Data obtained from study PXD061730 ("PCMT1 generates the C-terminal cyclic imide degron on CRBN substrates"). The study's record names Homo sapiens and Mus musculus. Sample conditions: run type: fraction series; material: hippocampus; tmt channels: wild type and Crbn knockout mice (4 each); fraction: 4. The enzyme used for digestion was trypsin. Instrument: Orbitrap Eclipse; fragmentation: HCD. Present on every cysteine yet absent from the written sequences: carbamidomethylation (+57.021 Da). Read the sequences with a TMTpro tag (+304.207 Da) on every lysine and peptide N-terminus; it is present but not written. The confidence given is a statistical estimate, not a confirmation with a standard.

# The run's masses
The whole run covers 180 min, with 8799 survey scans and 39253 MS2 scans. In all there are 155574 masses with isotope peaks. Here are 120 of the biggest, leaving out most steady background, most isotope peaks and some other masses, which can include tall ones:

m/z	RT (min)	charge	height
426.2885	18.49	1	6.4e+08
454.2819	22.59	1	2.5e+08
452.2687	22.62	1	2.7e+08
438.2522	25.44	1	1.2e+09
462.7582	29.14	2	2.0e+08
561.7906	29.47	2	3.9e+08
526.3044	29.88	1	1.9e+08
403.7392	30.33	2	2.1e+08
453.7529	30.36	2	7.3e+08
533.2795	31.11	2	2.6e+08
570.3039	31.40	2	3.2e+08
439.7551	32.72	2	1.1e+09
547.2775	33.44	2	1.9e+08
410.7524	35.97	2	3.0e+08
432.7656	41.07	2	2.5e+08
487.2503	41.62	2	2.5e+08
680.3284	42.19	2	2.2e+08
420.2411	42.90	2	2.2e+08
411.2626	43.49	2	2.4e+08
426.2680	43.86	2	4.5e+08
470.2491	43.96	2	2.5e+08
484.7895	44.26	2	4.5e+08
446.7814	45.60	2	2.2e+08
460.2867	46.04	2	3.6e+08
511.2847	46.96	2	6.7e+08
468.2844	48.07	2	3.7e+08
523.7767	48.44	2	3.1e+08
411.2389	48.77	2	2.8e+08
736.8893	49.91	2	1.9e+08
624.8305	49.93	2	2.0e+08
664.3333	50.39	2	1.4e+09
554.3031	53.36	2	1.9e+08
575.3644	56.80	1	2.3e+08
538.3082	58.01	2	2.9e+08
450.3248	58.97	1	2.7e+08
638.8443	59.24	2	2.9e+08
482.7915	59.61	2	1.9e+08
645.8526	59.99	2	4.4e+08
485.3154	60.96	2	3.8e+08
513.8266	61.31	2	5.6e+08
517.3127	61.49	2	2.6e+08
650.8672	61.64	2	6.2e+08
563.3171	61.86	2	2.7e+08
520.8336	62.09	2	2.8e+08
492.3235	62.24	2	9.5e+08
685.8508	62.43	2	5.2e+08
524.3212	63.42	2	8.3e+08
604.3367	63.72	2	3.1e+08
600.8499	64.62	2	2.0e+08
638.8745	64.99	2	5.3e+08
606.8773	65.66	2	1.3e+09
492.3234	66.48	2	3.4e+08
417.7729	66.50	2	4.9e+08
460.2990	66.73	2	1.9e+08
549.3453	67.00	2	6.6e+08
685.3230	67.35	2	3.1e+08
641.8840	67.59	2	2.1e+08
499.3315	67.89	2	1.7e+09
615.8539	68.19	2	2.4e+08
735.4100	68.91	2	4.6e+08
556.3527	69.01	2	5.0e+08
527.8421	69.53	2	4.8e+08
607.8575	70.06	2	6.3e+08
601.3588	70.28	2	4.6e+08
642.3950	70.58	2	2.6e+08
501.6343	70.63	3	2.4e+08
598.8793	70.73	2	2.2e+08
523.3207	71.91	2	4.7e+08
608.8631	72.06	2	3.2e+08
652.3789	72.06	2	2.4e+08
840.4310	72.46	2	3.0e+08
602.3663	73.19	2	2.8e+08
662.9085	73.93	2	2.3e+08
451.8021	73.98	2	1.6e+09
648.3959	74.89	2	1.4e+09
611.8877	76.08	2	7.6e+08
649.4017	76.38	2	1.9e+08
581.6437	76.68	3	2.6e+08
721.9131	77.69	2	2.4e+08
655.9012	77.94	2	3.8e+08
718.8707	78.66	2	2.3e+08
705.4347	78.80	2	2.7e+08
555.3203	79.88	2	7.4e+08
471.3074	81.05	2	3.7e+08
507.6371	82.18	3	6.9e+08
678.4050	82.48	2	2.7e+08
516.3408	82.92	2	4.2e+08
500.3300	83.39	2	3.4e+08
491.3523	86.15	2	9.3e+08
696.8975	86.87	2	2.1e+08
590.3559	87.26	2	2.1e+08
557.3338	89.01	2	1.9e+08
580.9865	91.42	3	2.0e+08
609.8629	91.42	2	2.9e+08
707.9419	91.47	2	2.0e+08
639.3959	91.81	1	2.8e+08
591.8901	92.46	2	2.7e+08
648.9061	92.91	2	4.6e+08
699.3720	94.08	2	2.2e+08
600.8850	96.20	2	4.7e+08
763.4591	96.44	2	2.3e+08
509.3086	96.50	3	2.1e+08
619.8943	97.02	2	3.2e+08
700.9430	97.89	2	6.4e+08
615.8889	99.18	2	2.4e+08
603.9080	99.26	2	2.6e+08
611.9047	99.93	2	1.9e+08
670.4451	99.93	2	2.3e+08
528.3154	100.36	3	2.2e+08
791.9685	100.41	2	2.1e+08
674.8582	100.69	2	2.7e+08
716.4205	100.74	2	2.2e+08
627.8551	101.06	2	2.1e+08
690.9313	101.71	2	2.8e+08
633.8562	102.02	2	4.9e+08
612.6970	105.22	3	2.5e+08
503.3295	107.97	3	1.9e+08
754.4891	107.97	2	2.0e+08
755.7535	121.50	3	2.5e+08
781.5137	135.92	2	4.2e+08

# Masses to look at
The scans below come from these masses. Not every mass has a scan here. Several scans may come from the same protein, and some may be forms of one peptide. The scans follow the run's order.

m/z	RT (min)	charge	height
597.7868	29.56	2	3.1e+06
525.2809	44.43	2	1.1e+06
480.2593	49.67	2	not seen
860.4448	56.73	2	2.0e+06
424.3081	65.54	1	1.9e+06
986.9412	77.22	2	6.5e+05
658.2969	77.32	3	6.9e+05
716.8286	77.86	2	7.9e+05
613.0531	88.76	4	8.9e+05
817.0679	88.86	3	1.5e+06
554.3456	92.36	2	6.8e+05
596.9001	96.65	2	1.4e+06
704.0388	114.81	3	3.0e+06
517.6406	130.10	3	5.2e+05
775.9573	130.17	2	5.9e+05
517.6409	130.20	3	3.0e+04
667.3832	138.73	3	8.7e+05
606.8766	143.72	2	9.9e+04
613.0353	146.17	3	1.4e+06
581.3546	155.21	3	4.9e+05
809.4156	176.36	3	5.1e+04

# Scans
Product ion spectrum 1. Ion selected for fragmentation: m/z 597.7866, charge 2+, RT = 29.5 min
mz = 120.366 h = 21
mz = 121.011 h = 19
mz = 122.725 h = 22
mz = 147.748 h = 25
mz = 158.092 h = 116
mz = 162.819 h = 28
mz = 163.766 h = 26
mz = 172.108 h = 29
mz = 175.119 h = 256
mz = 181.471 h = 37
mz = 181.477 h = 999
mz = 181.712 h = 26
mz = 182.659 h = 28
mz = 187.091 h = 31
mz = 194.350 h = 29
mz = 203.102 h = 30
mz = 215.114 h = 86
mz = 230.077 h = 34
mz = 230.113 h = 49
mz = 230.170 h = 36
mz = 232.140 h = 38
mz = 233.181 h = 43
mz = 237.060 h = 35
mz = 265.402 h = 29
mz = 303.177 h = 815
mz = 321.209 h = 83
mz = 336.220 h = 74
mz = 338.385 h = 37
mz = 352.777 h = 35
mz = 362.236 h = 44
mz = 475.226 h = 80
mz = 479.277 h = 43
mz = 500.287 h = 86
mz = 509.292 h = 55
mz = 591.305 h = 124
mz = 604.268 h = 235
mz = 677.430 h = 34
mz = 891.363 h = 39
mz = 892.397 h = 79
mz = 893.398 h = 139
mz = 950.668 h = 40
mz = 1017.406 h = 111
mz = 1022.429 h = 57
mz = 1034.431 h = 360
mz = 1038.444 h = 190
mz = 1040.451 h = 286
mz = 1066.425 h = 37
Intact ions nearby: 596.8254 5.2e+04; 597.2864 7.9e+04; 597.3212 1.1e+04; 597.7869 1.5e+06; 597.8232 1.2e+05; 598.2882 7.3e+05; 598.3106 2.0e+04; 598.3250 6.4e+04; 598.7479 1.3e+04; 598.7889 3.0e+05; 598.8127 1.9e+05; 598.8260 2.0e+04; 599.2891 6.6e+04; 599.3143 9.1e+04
Suggested sequence: GGGDEGDAGR, confident
Source protein: FERM domain-containing protein 4A (Frmd4a, Q8BIE6)
Labelled peaks:
* 158.092 = y1-NH3
* 175.119 = y1
* 215.114 = y2-NH3
* 230.077 = internal-GGD
* 232.140 = y2
* 303.177 = y3
* 362.236 = b1
* 475.226 = y5
* 591.305 = b4
* 604.268 = y6
* 892.397 = b7

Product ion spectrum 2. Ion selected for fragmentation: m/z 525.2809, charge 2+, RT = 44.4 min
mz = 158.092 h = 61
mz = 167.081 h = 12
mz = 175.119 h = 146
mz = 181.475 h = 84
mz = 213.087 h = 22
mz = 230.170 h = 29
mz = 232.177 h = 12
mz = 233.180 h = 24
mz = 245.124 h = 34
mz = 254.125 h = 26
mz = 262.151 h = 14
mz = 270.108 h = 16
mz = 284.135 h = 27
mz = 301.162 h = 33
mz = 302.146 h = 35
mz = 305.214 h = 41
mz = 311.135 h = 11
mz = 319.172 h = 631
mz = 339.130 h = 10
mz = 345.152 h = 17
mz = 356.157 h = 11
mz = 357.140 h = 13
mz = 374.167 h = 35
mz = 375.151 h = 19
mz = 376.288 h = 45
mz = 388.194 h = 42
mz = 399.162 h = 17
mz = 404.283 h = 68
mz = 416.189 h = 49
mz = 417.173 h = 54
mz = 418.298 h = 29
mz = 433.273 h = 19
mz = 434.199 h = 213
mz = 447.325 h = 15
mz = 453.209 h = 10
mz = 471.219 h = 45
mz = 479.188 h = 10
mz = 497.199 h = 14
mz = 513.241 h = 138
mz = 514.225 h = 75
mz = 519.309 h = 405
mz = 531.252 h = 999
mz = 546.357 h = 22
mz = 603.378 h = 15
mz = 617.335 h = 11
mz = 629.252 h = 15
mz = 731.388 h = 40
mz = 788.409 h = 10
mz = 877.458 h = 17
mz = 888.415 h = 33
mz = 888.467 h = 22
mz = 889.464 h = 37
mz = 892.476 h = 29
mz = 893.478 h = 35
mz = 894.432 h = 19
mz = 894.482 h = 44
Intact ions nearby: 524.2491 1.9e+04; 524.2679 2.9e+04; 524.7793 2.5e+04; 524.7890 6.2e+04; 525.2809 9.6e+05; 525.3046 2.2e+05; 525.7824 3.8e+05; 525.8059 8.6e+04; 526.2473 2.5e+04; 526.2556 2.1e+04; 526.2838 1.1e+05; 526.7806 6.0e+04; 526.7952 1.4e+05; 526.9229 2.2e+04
Suggested sequence: VDPN[Deamidated]GSR, confident
Source protein: DNA damage-binding protein 1 (Ddb1, Q3U1J4)
Labelled peaks:
* 158.092 = y1-NH3
* 175.119 = y1
* 213.087 = internal-DP
* 245.124 = y2-NH3
* 262.151 = y2
* 270.108 = internal-PN[Deamidated]G
* 301.162 = y3-H2O
* 302.146 = y3-NH3
* 305.214 = cleaved tag
* 319.172 = y3
* 357.140 = internal-PN[Deamidated]GS
* 376.288 = a1
* 404.283 = b1
* 416.189 = y4-H2O
* 417.173 = y4-NH3
* 434.199 = y4
* 513.241 = y5-H2O
* 514.225 = y5-NH3
* 519.309 = b2
* 531.252 = y5
* 629.252 = y6-NH3
* 731.388 = b4
* 788.409 = b5

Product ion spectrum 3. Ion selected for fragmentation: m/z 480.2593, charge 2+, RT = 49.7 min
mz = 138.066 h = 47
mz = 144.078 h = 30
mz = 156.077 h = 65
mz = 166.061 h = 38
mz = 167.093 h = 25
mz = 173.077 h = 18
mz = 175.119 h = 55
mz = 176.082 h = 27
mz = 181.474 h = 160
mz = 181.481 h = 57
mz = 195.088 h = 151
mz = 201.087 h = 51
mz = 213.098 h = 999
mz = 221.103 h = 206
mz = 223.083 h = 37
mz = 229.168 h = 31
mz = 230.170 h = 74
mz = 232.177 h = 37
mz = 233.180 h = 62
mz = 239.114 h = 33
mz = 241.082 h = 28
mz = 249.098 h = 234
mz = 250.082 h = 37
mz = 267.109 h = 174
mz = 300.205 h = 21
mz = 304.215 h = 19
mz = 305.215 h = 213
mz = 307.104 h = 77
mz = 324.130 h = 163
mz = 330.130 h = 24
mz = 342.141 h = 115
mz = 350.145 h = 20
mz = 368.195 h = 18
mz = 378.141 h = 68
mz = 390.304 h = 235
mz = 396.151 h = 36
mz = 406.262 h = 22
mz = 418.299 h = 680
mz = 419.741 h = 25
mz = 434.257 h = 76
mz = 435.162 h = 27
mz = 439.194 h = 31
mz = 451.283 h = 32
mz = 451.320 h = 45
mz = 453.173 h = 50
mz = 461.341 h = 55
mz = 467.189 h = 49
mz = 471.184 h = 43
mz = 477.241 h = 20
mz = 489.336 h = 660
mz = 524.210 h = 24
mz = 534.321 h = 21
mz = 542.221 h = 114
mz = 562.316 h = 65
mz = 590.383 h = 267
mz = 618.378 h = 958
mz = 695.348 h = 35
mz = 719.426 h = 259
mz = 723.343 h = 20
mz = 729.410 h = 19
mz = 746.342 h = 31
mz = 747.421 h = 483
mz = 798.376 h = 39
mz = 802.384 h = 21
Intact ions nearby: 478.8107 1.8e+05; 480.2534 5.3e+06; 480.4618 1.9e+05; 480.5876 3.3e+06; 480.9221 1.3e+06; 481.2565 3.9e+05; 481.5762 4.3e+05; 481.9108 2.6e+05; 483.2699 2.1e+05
Suggested sequence: no peptide assigned

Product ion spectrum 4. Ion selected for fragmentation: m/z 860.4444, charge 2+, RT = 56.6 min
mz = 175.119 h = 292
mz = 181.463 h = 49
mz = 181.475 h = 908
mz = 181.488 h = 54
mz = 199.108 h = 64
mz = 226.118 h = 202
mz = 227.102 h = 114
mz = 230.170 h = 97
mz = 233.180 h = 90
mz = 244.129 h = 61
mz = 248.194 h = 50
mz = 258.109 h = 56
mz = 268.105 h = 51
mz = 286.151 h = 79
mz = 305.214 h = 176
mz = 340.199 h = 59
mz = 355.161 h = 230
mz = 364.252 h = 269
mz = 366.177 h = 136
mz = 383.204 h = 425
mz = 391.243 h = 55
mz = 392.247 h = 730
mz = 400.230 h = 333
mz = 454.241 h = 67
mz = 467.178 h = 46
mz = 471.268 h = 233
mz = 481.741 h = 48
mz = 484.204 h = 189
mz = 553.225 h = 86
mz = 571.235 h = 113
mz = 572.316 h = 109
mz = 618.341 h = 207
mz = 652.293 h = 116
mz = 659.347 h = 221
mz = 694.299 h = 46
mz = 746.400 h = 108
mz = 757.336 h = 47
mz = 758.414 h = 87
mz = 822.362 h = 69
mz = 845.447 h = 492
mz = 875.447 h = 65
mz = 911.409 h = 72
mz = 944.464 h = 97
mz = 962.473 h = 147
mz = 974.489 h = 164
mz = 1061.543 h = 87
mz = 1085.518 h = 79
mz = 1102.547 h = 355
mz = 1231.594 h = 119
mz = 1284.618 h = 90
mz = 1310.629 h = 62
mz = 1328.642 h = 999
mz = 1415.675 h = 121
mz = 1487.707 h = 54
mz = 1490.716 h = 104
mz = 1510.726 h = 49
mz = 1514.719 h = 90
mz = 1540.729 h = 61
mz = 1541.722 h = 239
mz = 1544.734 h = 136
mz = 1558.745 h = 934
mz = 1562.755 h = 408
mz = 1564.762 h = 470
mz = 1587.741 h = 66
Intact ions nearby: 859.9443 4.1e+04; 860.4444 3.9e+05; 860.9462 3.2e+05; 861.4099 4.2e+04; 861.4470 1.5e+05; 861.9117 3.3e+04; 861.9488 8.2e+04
Suggested sequence: SPEQESVSTAPQR, confident
Source protein: Spartin (Spart, Q8R1X6)
Labelled peaks:
* 175.119 = y1
* 199.108 = internal-PE-CO
* 226.118 = internal-PQ
* 227.102 = internal-PE
* 258.109 = internal-EQ
* 286.151 = y2-NH3
* 305.214 = cleaved tag
* 355.161 = internal-PEQ
* 364.252 = a1
* 383.204 = y3-NH3
* 392.247 = b1
* 400.230 = y3
* 454.241 = y4-NH3
* 471.268 = y4
* 484.204 = internal-PEQE
* 571.235 = internal-PEQES
* 572.316 = y5
* 618.341 = b3
* 659.347 = y6
* 746.400 = b4
* 758.414 = y7
* 845.447 = y8
* 875.447 = b5
* 944.464 = b6-H2O
* 962.473 = b6
* 974.489 = y9
* 1061.543 = b7
* 1085.518 = y10-NH3
* 1102.547 = y10
* 1231.594 = y11
* 1310.629 = y12-H2O
* 1328.642 = y12

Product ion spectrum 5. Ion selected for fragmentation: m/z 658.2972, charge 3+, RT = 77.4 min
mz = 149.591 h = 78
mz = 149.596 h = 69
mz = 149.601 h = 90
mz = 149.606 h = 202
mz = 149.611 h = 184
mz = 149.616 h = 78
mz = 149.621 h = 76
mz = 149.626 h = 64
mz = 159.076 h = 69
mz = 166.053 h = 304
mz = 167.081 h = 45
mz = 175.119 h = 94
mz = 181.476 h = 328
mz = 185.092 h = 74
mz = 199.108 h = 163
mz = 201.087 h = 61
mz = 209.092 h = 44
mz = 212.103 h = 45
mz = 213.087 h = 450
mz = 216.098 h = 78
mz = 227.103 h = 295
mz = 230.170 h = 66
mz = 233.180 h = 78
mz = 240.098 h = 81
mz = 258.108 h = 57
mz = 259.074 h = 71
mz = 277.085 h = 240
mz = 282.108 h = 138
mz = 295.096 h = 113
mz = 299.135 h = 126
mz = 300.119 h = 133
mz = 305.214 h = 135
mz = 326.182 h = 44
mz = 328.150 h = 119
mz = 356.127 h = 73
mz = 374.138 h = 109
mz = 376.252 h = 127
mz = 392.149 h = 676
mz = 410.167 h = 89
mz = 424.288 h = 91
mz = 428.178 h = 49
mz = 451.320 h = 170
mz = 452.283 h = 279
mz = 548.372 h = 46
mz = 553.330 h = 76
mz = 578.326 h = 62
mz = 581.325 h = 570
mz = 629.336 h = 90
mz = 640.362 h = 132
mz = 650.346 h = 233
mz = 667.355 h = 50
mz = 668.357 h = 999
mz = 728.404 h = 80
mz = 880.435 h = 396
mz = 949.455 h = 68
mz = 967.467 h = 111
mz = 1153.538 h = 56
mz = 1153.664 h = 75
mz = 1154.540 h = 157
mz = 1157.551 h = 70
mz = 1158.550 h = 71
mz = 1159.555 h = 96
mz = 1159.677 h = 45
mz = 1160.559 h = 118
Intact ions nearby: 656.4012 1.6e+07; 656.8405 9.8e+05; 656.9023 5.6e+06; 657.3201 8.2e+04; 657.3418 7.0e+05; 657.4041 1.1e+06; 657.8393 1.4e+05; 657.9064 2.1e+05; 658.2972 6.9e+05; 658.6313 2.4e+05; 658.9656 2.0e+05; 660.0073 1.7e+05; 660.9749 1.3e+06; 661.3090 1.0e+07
Suggested sequence: FESPDSQASAEQPEM[Oxidation], confident
Source protein: Vacuolar protein sorting-associated protein 26A (Vps26a, P40336)
Labelled peaks:
* 159.076 = internal-AS
* 166.053 = y1
* 167.081 = internal-SP-H2O
* 185.092 = internal-SP
* 199.108 = internal-PE-CO
* 201.087 = internal-AE
* 209.092 = internal-PE-H2O
* 213.087 = internal-PD
* 216.098 = internal-SQ
* 227.103 = internal-PE
* 240.098 = internal-EQ-H2O
* 258.108 = internal-EQ
* 277.085 = y2-H2O
* 282.108 = internal-SPD-H2O
* 295.096 = y2
* 300.119 = internal-SPD
* 305.214 = cleaved tag
* 328.150 = y3-CH4SO
* 374.138 = y3-H2O
* 392.149 = y3
* 424.288 = a1
* 428.178 = internal-PDSQ
* 452.283 = b1
* 553.330 = a2
* 581.325 = b2
* 640.362 = a3
* 650.346 = b3-H2O
* 668.357 = b3
* 880.435 = b5
* 949.455 = b6-H2O
* 967.467 = b6

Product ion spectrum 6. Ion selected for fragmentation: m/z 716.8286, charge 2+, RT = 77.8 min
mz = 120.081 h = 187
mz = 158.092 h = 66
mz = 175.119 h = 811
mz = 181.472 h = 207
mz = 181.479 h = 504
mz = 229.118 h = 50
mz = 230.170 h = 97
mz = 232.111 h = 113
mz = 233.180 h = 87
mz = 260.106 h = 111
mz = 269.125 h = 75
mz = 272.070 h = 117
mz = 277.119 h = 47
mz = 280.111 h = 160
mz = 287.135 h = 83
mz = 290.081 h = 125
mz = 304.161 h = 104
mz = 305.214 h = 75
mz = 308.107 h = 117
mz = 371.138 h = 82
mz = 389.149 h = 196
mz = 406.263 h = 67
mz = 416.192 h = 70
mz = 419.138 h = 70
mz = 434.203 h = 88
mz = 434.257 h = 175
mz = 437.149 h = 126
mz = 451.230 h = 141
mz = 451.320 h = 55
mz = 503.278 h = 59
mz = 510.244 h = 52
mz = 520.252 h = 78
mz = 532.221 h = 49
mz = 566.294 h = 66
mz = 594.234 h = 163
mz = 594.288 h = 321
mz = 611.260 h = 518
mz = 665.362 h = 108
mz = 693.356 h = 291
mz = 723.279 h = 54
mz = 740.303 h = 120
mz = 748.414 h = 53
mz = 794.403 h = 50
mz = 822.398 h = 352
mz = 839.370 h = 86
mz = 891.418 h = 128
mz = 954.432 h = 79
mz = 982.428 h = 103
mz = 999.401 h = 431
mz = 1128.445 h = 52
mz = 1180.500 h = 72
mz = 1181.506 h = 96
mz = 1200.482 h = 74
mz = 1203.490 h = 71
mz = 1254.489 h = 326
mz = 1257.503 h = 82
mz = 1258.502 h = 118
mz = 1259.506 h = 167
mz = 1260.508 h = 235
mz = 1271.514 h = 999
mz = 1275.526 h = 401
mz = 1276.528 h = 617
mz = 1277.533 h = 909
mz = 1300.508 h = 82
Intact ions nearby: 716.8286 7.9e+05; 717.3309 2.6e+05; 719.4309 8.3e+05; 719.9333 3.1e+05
Suggested sequence: ECVECFER, confident
Source protein: Tetratricopeptide repeat protein 27 (Ttc27, Q8CD92)
Labelled peaks:
* 120.081 = imm. F
* 158.092 = y1-NH3
* 175.119 = y1
* 287.135 = y2-NH3
* 304.161 = y2
* 305.214 = cleaved tag
* 371.138 = internal-CVE-H2O
* 389.149 = internal-CVE
* 406.263 = a1
* 419.138 = internal-ECF-H2O
* 434.203 = y3-NH3
* 434.257 = b1
* 437.149 = internal-ECF
* 451.230 = y3
* 566.294 = a2
* 594.234 = y4-NH3
* 594.288 = b2
* 611.260 = y4
* 665.362 = a3
* 693.356 = b3
* 723.279 = y5-NH3
* 740.303 = y5
* 794.403 = a4
* 822.398 = b4
* 839.370 = y6
* 954.432 = a5
* 982.428 = b5
* 999.401 = y7

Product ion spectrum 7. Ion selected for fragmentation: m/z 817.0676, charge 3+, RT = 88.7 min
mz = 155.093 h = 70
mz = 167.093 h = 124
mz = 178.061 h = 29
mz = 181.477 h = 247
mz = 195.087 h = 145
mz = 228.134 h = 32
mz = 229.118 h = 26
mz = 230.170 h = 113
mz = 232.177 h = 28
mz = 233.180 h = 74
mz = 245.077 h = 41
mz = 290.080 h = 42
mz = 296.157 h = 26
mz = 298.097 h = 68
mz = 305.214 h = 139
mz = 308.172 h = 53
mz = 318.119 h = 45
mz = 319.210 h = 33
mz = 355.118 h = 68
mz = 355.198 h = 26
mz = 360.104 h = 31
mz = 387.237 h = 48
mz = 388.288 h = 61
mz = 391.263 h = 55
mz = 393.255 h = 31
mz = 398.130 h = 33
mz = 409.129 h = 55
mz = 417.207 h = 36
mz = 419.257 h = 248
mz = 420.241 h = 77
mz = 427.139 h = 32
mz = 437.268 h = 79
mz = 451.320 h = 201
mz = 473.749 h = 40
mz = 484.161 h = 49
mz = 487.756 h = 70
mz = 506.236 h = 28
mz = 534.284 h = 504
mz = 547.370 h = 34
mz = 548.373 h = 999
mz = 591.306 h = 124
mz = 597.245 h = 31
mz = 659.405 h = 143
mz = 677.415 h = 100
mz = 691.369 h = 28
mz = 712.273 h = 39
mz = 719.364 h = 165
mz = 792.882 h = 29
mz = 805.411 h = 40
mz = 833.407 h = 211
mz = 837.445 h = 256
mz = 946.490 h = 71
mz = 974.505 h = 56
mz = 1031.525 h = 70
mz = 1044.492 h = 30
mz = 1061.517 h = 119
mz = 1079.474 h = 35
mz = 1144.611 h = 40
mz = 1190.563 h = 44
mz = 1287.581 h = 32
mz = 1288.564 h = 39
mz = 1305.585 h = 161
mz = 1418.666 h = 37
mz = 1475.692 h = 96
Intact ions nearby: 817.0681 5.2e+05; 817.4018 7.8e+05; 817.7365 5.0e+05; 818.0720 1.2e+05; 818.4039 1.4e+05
Suggested sequence: NN[Deamidated]GQNLDEDLGHCEPK, probable
Source protein: GrpE protein homolog 1, mitochondrial (Grpel1, Q99LP6)
Labelled peaks:
* 167.093 = internal-GH-CO
* 195.087 = internal-GH
* 228.134 = internal-NL
* 229.118 = internal-LD
* 245.077 = internal-DE
* 290.080 = internal-CE
* 298.097 = internal-HC
* 305.214 = cleaved tag
* 308.172 = internal-LGH
* 355.118 = internal-GHC
* 360.104 = internal-DED
* 391.263 = a1
* 409.129 = internal-HCE-H2O
* 419.257 = b1
* 427.139 = internal-HCE
* 451.320 = y1
* 484.161 = internal-GHCE
* 487.756 = y5 2+
* 534.284 = b2
* 548.373 = y2
* 591.306 = b3
* 659.405 = y3-H2O
* 677.415 = y3
* 691.369 = a4
* 719.364 = b4
* 805.411 = a5
* 833.407 = b5
* 837.445 = y4
* 946.490 = b6
* 974.505 = y5
* 1031.525 = y6
* 1044.492 = b7-NH3
* 1061.517 = b7
* 1144.611 = y7
* 1190.563 = b8
* 1287.581 = b9-H2O
* 1288.564 = b9-NH3
* 1305.585 = b9
* 1418.666 = b10
* 1475.692 = b11

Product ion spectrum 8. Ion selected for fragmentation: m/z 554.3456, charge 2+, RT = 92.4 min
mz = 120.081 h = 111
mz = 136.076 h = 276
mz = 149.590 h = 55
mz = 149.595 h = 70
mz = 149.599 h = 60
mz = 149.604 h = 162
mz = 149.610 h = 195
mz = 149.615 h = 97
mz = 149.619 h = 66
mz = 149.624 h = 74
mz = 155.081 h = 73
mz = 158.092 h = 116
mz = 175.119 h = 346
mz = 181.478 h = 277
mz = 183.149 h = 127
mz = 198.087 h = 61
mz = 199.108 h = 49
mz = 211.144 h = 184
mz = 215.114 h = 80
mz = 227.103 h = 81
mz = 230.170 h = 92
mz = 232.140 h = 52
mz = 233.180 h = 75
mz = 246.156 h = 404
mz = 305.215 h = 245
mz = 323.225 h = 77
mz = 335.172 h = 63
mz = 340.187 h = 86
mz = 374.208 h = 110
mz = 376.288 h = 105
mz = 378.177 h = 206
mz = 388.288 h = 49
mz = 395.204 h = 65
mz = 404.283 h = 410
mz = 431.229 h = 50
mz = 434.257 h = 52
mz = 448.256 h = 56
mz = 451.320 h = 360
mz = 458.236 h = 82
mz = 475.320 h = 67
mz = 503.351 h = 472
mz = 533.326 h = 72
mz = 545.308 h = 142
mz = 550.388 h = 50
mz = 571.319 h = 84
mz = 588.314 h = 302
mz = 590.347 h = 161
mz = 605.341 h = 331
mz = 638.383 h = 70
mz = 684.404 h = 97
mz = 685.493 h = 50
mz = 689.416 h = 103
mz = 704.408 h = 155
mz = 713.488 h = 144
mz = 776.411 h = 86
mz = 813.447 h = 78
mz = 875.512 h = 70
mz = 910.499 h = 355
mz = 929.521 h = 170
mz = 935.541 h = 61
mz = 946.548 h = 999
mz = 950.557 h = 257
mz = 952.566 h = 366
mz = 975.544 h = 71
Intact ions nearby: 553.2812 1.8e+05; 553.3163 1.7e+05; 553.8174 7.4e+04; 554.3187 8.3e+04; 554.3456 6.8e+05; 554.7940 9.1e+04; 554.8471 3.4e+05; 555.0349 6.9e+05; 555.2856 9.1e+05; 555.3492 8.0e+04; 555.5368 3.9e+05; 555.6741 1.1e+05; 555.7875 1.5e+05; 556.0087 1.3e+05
Suggested sequence: VVPLYGR, confident
Source protein: E3 ubiquitin-protein ligase RNF5 (Rnf5, O35445)
Labelled peaks:
* 136.076 = imm. Y
* 158.092 = y1-NH3
* 175.119 = y1
* 215.114 = y2-NH3
* 232.140 = y2
* 305.215 = cleaved tag
* 374.208 = internal-PLY
* 376.288 = a1
* 378.177 = y3-NH3
* 395.204 = y3
* 404.283 = b1
* 431.229 = internal-PLYG
* 503.351 = b2
* 588.314 = y5-NH3
* 605.341 = y5
* 685.493 = a4
* 704.408 = y6
* 713.488 = b4

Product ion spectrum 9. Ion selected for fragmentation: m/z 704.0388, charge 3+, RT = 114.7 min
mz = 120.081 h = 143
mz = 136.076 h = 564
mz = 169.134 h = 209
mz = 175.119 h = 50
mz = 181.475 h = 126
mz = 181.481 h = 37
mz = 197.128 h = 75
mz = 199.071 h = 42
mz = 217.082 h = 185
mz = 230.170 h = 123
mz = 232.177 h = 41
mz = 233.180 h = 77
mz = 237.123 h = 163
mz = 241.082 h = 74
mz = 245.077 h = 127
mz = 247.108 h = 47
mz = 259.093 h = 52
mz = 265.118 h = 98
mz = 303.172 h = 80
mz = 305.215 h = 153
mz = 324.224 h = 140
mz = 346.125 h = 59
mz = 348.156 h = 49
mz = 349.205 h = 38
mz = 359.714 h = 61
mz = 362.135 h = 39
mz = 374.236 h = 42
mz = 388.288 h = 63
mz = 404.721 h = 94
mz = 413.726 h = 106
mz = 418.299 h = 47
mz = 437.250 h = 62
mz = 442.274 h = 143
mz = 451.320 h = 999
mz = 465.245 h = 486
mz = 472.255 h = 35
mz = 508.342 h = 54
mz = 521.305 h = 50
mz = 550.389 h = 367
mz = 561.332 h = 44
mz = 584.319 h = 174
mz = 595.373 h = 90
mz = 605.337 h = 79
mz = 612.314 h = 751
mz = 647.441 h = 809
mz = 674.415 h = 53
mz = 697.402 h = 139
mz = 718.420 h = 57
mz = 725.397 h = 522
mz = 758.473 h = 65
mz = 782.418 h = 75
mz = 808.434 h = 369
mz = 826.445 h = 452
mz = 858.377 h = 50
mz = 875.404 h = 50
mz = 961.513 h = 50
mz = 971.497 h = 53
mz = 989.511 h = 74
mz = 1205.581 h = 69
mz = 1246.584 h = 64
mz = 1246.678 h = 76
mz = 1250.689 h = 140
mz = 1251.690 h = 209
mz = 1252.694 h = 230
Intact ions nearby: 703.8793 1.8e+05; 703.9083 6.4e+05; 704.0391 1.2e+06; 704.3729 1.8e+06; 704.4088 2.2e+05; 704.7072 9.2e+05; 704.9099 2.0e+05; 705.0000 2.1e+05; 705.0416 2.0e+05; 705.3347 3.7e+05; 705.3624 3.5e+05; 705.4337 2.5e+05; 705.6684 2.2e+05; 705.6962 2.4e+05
Suggested sequence: HYLFYDGESVSGK, probable
Source protein: Vacuolar protein sorting-associated protein 26A (Vps26a, P40336)
Labelled peaks:
* 120.081 = imm. F
* 136.076 = imm. Y
* 303.172 = b2 2+
* 305.215 = cleaved tag
* 359.714 = b3 2+
* 442.274 = b1
* 451.320 = y1
* 508.342 = y2
* 595.373 = y3
* 605.337 = b2
* 718.420 = b3

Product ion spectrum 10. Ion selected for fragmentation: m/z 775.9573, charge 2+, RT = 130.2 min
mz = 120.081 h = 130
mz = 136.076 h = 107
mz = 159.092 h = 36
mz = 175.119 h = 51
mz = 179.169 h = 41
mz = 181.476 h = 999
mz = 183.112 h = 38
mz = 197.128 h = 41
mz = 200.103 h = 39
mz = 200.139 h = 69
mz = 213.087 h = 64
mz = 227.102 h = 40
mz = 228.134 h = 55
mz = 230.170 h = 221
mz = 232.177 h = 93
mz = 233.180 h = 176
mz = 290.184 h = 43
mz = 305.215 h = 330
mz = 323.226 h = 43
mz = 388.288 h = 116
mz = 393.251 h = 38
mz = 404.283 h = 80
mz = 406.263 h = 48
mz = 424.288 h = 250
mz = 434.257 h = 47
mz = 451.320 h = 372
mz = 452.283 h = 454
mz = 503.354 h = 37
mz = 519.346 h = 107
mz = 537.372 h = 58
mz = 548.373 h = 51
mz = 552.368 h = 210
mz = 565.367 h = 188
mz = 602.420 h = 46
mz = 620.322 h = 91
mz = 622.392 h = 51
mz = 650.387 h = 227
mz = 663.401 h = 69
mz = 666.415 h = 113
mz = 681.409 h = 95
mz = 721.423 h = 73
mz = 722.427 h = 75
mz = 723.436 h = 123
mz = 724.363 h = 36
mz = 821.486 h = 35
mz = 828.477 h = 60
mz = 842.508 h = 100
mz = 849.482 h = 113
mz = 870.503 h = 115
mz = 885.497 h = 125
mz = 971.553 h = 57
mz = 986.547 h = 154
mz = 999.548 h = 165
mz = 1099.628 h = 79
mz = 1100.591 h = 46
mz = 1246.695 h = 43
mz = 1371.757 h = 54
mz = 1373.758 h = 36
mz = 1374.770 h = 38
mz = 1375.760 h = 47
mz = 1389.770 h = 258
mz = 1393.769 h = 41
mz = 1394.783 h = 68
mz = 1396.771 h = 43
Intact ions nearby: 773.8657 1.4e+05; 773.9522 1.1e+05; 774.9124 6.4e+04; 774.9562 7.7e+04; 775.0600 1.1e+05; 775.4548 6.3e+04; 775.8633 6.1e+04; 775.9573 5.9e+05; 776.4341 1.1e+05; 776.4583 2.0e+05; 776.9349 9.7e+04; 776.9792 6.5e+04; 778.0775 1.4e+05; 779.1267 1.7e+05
Suggested sequence: FLTGFETK, confident
Source protein: Atypical kinase COQ8B, mitochondrial (Coq8b, Q566J8)
Labelled peaks:
* 120.081 = imm. F
* 305.215 = cleaved tag
* 424.288 = a1
* 451.320 = y1
* 452.283 = b1
* 537.372 = a2
* 552.368 = y2
* 565.367 = b2
* 663.401 = y3-H2O
* 666.415 = b3
* 681.409 = y3
* 723.436 = b4
* 828.477 = y4
* 842.508 = a5
* 870.503 = b5
* 885.497 = y5
* 971.553 = a6
* 986.547 = y6
* 999.548 = b6
* 1099.628 = y7
* 1100.591 = b7

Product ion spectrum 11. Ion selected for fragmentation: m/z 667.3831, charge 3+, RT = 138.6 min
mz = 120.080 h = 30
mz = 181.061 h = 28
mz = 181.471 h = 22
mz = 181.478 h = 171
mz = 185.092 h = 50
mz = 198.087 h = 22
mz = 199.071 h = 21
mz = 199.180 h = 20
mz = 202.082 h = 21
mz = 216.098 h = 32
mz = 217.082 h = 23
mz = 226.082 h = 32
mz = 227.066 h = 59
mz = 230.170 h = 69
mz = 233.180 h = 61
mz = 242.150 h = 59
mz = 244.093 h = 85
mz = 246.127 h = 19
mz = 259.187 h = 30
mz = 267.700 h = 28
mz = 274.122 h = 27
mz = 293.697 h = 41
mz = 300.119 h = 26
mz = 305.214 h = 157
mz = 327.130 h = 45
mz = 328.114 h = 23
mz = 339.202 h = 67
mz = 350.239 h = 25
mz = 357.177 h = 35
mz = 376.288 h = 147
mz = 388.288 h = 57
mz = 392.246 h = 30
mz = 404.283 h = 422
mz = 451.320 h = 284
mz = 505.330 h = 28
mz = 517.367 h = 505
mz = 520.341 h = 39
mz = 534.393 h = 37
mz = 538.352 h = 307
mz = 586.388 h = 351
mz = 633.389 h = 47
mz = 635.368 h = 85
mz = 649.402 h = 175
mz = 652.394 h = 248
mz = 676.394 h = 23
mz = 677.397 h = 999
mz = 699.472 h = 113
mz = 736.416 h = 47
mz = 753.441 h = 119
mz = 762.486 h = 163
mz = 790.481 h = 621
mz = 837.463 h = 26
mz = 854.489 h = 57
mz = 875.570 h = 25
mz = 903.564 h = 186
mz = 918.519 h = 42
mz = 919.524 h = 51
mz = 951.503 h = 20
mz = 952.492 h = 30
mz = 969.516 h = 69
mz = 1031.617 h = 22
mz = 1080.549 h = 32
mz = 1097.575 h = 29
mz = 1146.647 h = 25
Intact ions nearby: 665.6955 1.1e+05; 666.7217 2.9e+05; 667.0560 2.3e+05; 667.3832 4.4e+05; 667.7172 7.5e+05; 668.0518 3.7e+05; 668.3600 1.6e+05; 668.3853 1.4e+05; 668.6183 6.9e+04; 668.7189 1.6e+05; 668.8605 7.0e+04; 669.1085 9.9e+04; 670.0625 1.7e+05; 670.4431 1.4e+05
Suggested sequence: VLCIIQDTTNSK, confident
Source protein: Ubiquitin carboxyl-terminal hydrolase 47 (Usp47, Q8BY87)
Labelled peaks:
* 198.087 = internal-TN-H2O
* 199.071 = internal-DT-H2O
* 202.082 = internal-NS
* 216.098 = internal-TN
* 217.082 = internal-DT
* 242.150 = internal-IQ
* 244.093 = internal-QD
* 246.127 = internal-LC-CO
* 274.122 = internal-LC
* 305.214 = cleaved tag
* 357.177 = internal-IQD
* 376.288 = a1
* 404.283 = b1
* 451.320 = y1
* 517.367 = b2
* 520.341 = y2-H2O
* 538.352 = y2
* 635.368 = y3-NH3
* 649.402 = a3
* 652.394 = y3
* 677.397 = b3
* 736.416 = y4-NH3
* 753.441 = y4
* 762.486 = a4
* 790.481 = b4
* 837.463 = y5-NH3
* 854.489 = y5
* 875.570 = a5
* 903.564 = b5
* 951.503 = y6-H2O
* 952.492 = y6-NH3
* 969.516 = y6
* 1031.617 = b6
* 1080.549 = y7-NH3
* 1097.575 = y7
* 1146.647 = b7

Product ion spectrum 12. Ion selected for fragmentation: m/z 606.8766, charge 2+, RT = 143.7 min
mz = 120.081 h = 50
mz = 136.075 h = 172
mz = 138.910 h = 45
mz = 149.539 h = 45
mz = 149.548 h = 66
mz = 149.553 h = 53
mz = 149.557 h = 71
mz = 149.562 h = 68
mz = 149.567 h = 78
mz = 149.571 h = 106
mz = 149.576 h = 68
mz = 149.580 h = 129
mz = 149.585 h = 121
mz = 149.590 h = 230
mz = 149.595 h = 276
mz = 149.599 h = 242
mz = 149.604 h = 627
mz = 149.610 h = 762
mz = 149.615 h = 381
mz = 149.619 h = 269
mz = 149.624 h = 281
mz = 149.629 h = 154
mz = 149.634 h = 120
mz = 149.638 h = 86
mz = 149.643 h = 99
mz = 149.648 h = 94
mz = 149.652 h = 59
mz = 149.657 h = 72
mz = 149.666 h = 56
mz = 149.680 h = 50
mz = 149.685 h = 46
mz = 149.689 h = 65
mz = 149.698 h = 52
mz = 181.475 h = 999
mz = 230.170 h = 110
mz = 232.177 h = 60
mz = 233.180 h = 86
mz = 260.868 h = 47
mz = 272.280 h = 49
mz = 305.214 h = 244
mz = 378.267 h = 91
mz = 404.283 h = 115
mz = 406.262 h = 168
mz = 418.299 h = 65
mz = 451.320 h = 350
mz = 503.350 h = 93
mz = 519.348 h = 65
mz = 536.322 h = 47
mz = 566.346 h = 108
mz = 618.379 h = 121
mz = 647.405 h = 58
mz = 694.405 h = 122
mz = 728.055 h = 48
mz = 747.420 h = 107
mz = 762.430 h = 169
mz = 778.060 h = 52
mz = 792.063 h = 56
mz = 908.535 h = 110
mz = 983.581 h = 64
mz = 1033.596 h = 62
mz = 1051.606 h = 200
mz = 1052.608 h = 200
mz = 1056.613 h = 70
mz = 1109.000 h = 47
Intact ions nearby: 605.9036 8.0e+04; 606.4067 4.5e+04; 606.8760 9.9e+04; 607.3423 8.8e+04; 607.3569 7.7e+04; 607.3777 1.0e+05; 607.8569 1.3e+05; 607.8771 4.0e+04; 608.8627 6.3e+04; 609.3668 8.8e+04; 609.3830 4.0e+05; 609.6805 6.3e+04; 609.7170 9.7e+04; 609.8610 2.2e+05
Suggested sequence: no peptide assigned

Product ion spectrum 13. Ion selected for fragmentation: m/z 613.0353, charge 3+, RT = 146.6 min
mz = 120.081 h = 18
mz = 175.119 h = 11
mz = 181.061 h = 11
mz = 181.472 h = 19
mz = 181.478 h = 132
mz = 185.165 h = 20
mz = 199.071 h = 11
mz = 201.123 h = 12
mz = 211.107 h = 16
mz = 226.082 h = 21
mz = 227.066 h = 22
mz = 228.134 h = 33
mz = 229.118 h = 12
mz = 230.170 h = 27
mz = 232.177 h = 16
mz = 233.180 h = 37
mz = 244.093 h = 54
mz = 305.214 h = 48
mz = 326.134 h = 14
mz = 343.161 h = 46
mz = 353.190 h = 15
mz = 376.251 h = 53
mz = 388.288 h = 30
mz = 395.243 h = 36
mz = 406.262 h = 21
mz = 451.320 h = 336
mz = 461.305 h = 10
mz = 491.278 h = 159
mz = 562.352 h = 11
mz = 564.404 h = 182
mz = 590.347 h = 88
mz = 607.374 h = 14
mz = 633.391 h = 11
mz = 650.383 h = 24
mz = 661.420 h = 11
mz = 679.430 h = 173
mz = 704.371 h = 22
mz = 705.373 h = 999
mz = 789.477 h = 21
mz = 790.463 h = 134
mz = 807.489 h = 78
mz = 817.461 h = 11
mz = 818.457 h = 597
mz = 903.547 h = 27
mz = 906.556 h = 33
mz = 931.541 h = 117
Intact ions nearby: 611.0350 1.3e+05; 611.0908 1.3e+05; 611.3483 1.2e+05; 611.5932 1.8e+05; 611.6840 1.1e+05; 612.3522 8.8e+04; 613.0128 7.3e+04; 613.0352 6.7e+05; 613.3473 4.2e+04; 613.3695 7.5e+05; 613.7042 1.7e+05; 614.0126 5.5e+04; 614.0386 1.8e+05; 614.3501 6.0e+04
Suggested sequence: ADVDLIVQDLK, confident
Source protein: Selenocysteine lyase (Scly, Q9JLI6)
Labelled peaks:
* 201.123 = internal-DL-CO
* 228.134 = internal-VQ
* 229.118 = internal-DL
* 244.093 = internal-QD
* 305.214 = cleaved tag
* 343.161 = internal-VQD
* 376.251 = b1
* 395.243 = y4-H2O 2+
* 451.320 = y1
* 491.278 = b2
* 562.352 = a3
* 564.404 = y2
* 590.347 = b3
* 661.420 = y3-H2O
* 679.430 = y3
* 705.373 = b4
* 789.477 = y4-H2O
* 790.463 = y4-NH3
* 807.489 = y4
* 818.457 = b5
* 903.547 = a6
* 906.556 = y5
* 931.541 = b6

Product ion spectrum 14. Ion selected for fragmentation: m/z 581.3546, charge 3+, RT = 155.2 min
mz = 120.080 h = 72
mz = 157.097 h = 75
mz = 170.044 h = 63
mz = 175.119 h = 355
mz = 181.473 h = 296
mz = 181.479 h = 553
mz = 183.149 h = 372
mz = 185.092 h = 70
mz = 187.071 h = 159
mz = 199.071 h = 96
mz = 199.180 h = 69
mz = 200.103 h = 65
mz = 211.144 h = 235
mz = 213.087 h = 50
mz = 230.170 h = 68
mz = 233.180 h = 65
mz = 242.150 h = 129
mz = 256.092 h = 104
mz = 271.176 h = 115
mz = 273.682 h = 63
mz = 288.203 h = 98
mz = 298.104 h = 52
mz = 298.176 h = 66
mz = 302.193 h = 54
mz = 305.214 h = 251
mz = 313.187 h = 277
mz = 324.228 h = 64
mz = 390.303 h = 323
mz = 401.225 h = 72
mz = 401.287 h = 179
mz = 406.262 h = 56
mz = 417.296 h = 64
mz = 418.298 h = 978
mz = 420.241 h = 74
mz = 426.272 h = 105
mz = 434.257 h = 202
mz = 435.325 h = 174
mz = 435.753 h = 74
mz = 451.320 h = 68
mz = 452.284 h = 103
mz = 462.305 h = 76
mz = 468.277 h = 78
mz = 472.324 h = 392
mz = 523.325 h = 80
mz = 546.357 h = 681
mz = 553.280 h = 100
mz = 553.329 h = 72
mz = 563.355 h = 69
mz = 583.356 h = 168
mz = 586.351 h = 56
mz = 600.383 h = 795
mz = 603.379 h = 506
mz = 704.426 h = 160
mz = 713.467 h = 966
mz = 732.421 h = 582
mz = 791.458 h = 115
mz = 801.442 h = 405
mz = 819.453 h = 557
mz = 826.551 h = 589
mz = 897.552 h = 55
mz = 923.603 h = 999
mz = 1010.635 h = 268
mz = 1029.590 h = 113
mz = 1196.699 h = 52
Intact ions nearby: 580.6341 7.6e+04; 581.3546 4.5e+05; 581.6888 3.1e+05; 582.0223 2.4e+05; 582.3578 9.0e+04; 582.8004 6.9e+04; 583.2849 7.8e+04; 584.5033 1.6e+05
Suggested sequence: LQGESPLLQALIR, confident
Source protein: Nuclear receptor-interacting protein 2 (Nrip2, Q9JHR9)
Labelled peaks:
* 157.097 = internal-SP-CO
* 175.119 = y1
* 183.149 = internal-PL-CO
* 185.092 = internal-SP
* 187.071 = internal-GE
* 200.103 = internal-QA
* 211.144 = internal-PL
* 242.150 = internal-LQ
* 271.176 = y2-NH3
* 288.203 = y2
* 298.176 = internal-SPL
* 305.214 = cleaved tag
* 313.187 = internal-LQA
* 324.228 = internal-PLL
* 390.303 = a1
* 401.287 = y3
* 418.298 = b1
* 426.272 = internal-LLQA
* 452.284 = internal-PLLQ
* 462.305 = y8 2+
* 472.324 = y4
* 523.325 = internal-PLLQA
* 546.357 = b2
* 583.356 = y5-NH3
* 586.351 = b3-NH3
* 600.383 = y5
* 603.379 = b3
* 704.426 = a4
* 713.467 = y6
* 732.421 = b4
* 791.458 = a5
* 801.442 = b5-H2O
* 819.453 = b5
* 826.551 = y7
* 923.603 = y8
* 1010.635 = y9
* 1029.590 = b7
* 1196.699 = y11

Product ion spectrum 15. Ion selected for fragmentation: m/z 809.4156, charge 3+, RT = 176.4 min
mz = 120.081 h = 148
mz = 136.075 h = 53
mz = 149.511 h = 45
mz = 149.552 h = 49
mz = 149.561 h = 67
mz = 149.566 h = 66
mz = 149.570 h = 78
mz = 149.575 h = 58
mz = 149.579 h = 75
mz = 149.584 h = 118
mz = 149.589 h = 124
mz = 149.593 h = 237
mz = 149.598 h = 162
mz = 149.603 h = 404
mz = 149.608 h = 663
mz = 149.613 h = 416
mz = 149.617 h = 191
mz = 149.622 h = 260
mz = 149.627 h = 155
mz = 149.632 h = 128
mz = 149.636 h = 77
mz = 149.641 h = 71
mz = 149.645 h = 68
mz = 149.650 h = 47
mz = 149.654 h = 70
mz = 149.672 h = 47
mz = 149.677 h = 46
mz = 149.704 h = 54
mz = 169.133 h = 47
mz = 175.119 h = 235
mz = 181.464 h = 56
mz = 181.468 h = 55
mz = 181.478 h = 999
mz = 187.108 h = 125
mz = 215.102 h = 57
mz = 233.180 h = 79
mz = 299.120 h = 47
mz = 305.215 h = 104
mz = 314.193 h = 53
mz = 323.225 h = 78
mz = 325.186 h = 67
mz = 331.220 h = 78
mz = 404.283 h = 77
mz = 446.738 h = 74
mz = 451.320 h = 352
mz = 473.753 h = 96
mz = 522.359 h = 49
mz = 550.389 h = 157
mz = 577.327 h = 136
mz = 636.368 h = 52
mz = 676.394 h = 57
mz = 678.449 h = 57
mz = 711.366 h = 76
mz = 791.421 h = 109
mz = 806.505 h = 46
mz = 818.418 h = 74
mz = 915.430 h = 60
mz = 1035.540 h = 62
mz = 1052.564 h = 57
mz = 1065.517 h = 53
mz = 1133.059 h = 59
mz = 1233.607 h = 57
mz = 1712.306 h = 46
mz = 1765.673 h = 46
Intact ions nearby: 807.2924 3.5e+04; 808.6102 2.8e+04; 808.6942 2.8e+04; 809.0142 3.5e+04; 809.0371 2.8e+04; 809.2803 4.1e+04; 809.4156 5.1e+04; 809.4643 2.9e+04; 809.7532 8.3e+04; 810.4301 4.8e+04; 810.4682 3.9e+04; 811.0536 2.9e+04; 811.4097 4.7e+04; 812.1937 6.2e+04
Suggested sequence: unidentified

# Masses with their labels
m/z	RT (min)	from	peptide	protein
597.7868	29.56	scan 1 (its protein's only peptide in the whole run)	GGGDEGDAGR	Frmd4a (rests on one peptide)
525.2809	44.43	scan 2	VDPN[Deamidated]GSR	Ddb1
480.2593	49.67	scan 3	unlabelled	-
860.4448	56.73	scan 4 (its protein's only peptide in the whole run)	SPEQESVSTAPQR	Spart (rests on one peptide)
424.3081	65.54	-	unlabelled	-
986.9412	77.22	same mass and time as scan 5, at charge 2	FESPDSQASAEQPEM[Oxidation]	Vps26a
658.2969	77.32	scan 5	FESPDSQASAEQPEM[Oxidation]	Vps26a
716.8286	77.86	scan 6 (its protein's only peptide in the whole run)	ECVECFER	Ttc27 (rests on one peptide)
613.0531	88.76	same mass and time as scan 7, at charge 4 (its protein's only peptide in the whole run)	NN[Deamidated]GQNLDEDLGHCEPK	Grpel1 (rests on one peptide)
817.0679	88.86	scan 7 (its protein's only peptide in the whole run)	NN[Deamidated]GQNLDEDLGHCEPK	Grpel1 (rests on one peptide)
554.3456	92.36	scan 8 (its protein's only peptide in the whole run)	VVPLYGR	Rnf5 (rests on one peptide)
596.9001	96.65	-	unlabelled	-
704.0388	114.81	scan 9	HYLFYDGESVSGK	Vps26a
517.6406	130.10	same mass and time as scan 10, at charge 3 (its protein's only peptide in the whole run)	FLTGFETK	Coq8b (rests on one peptide)
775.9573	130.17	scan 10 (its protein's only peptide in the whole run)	FLTGFETK	Coq8b (rests on one peptide)
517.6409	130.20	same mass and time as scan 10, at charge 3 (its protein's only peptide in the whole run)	FLTGFETK	Coq8b (rests on one peptide)
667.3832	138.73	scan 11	VLCIIQDTTNSK	Usp47
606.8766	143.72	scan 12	unlabelled	-
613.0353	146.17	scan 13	ADVDLIVQDLK	Scly
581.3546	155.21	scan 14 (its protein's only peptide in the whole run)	LQGESPLLQALIR	Nrip2 (rests on one peptide)
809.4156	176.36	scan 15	unlabelled	-

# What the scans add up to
- Scans 5 and 9: 2 peptides of Vacuolar protein sorting-associated protein 26A (Vps26a, P40336). These scans cover residues 39-51 and 313-327 of its 327 residues.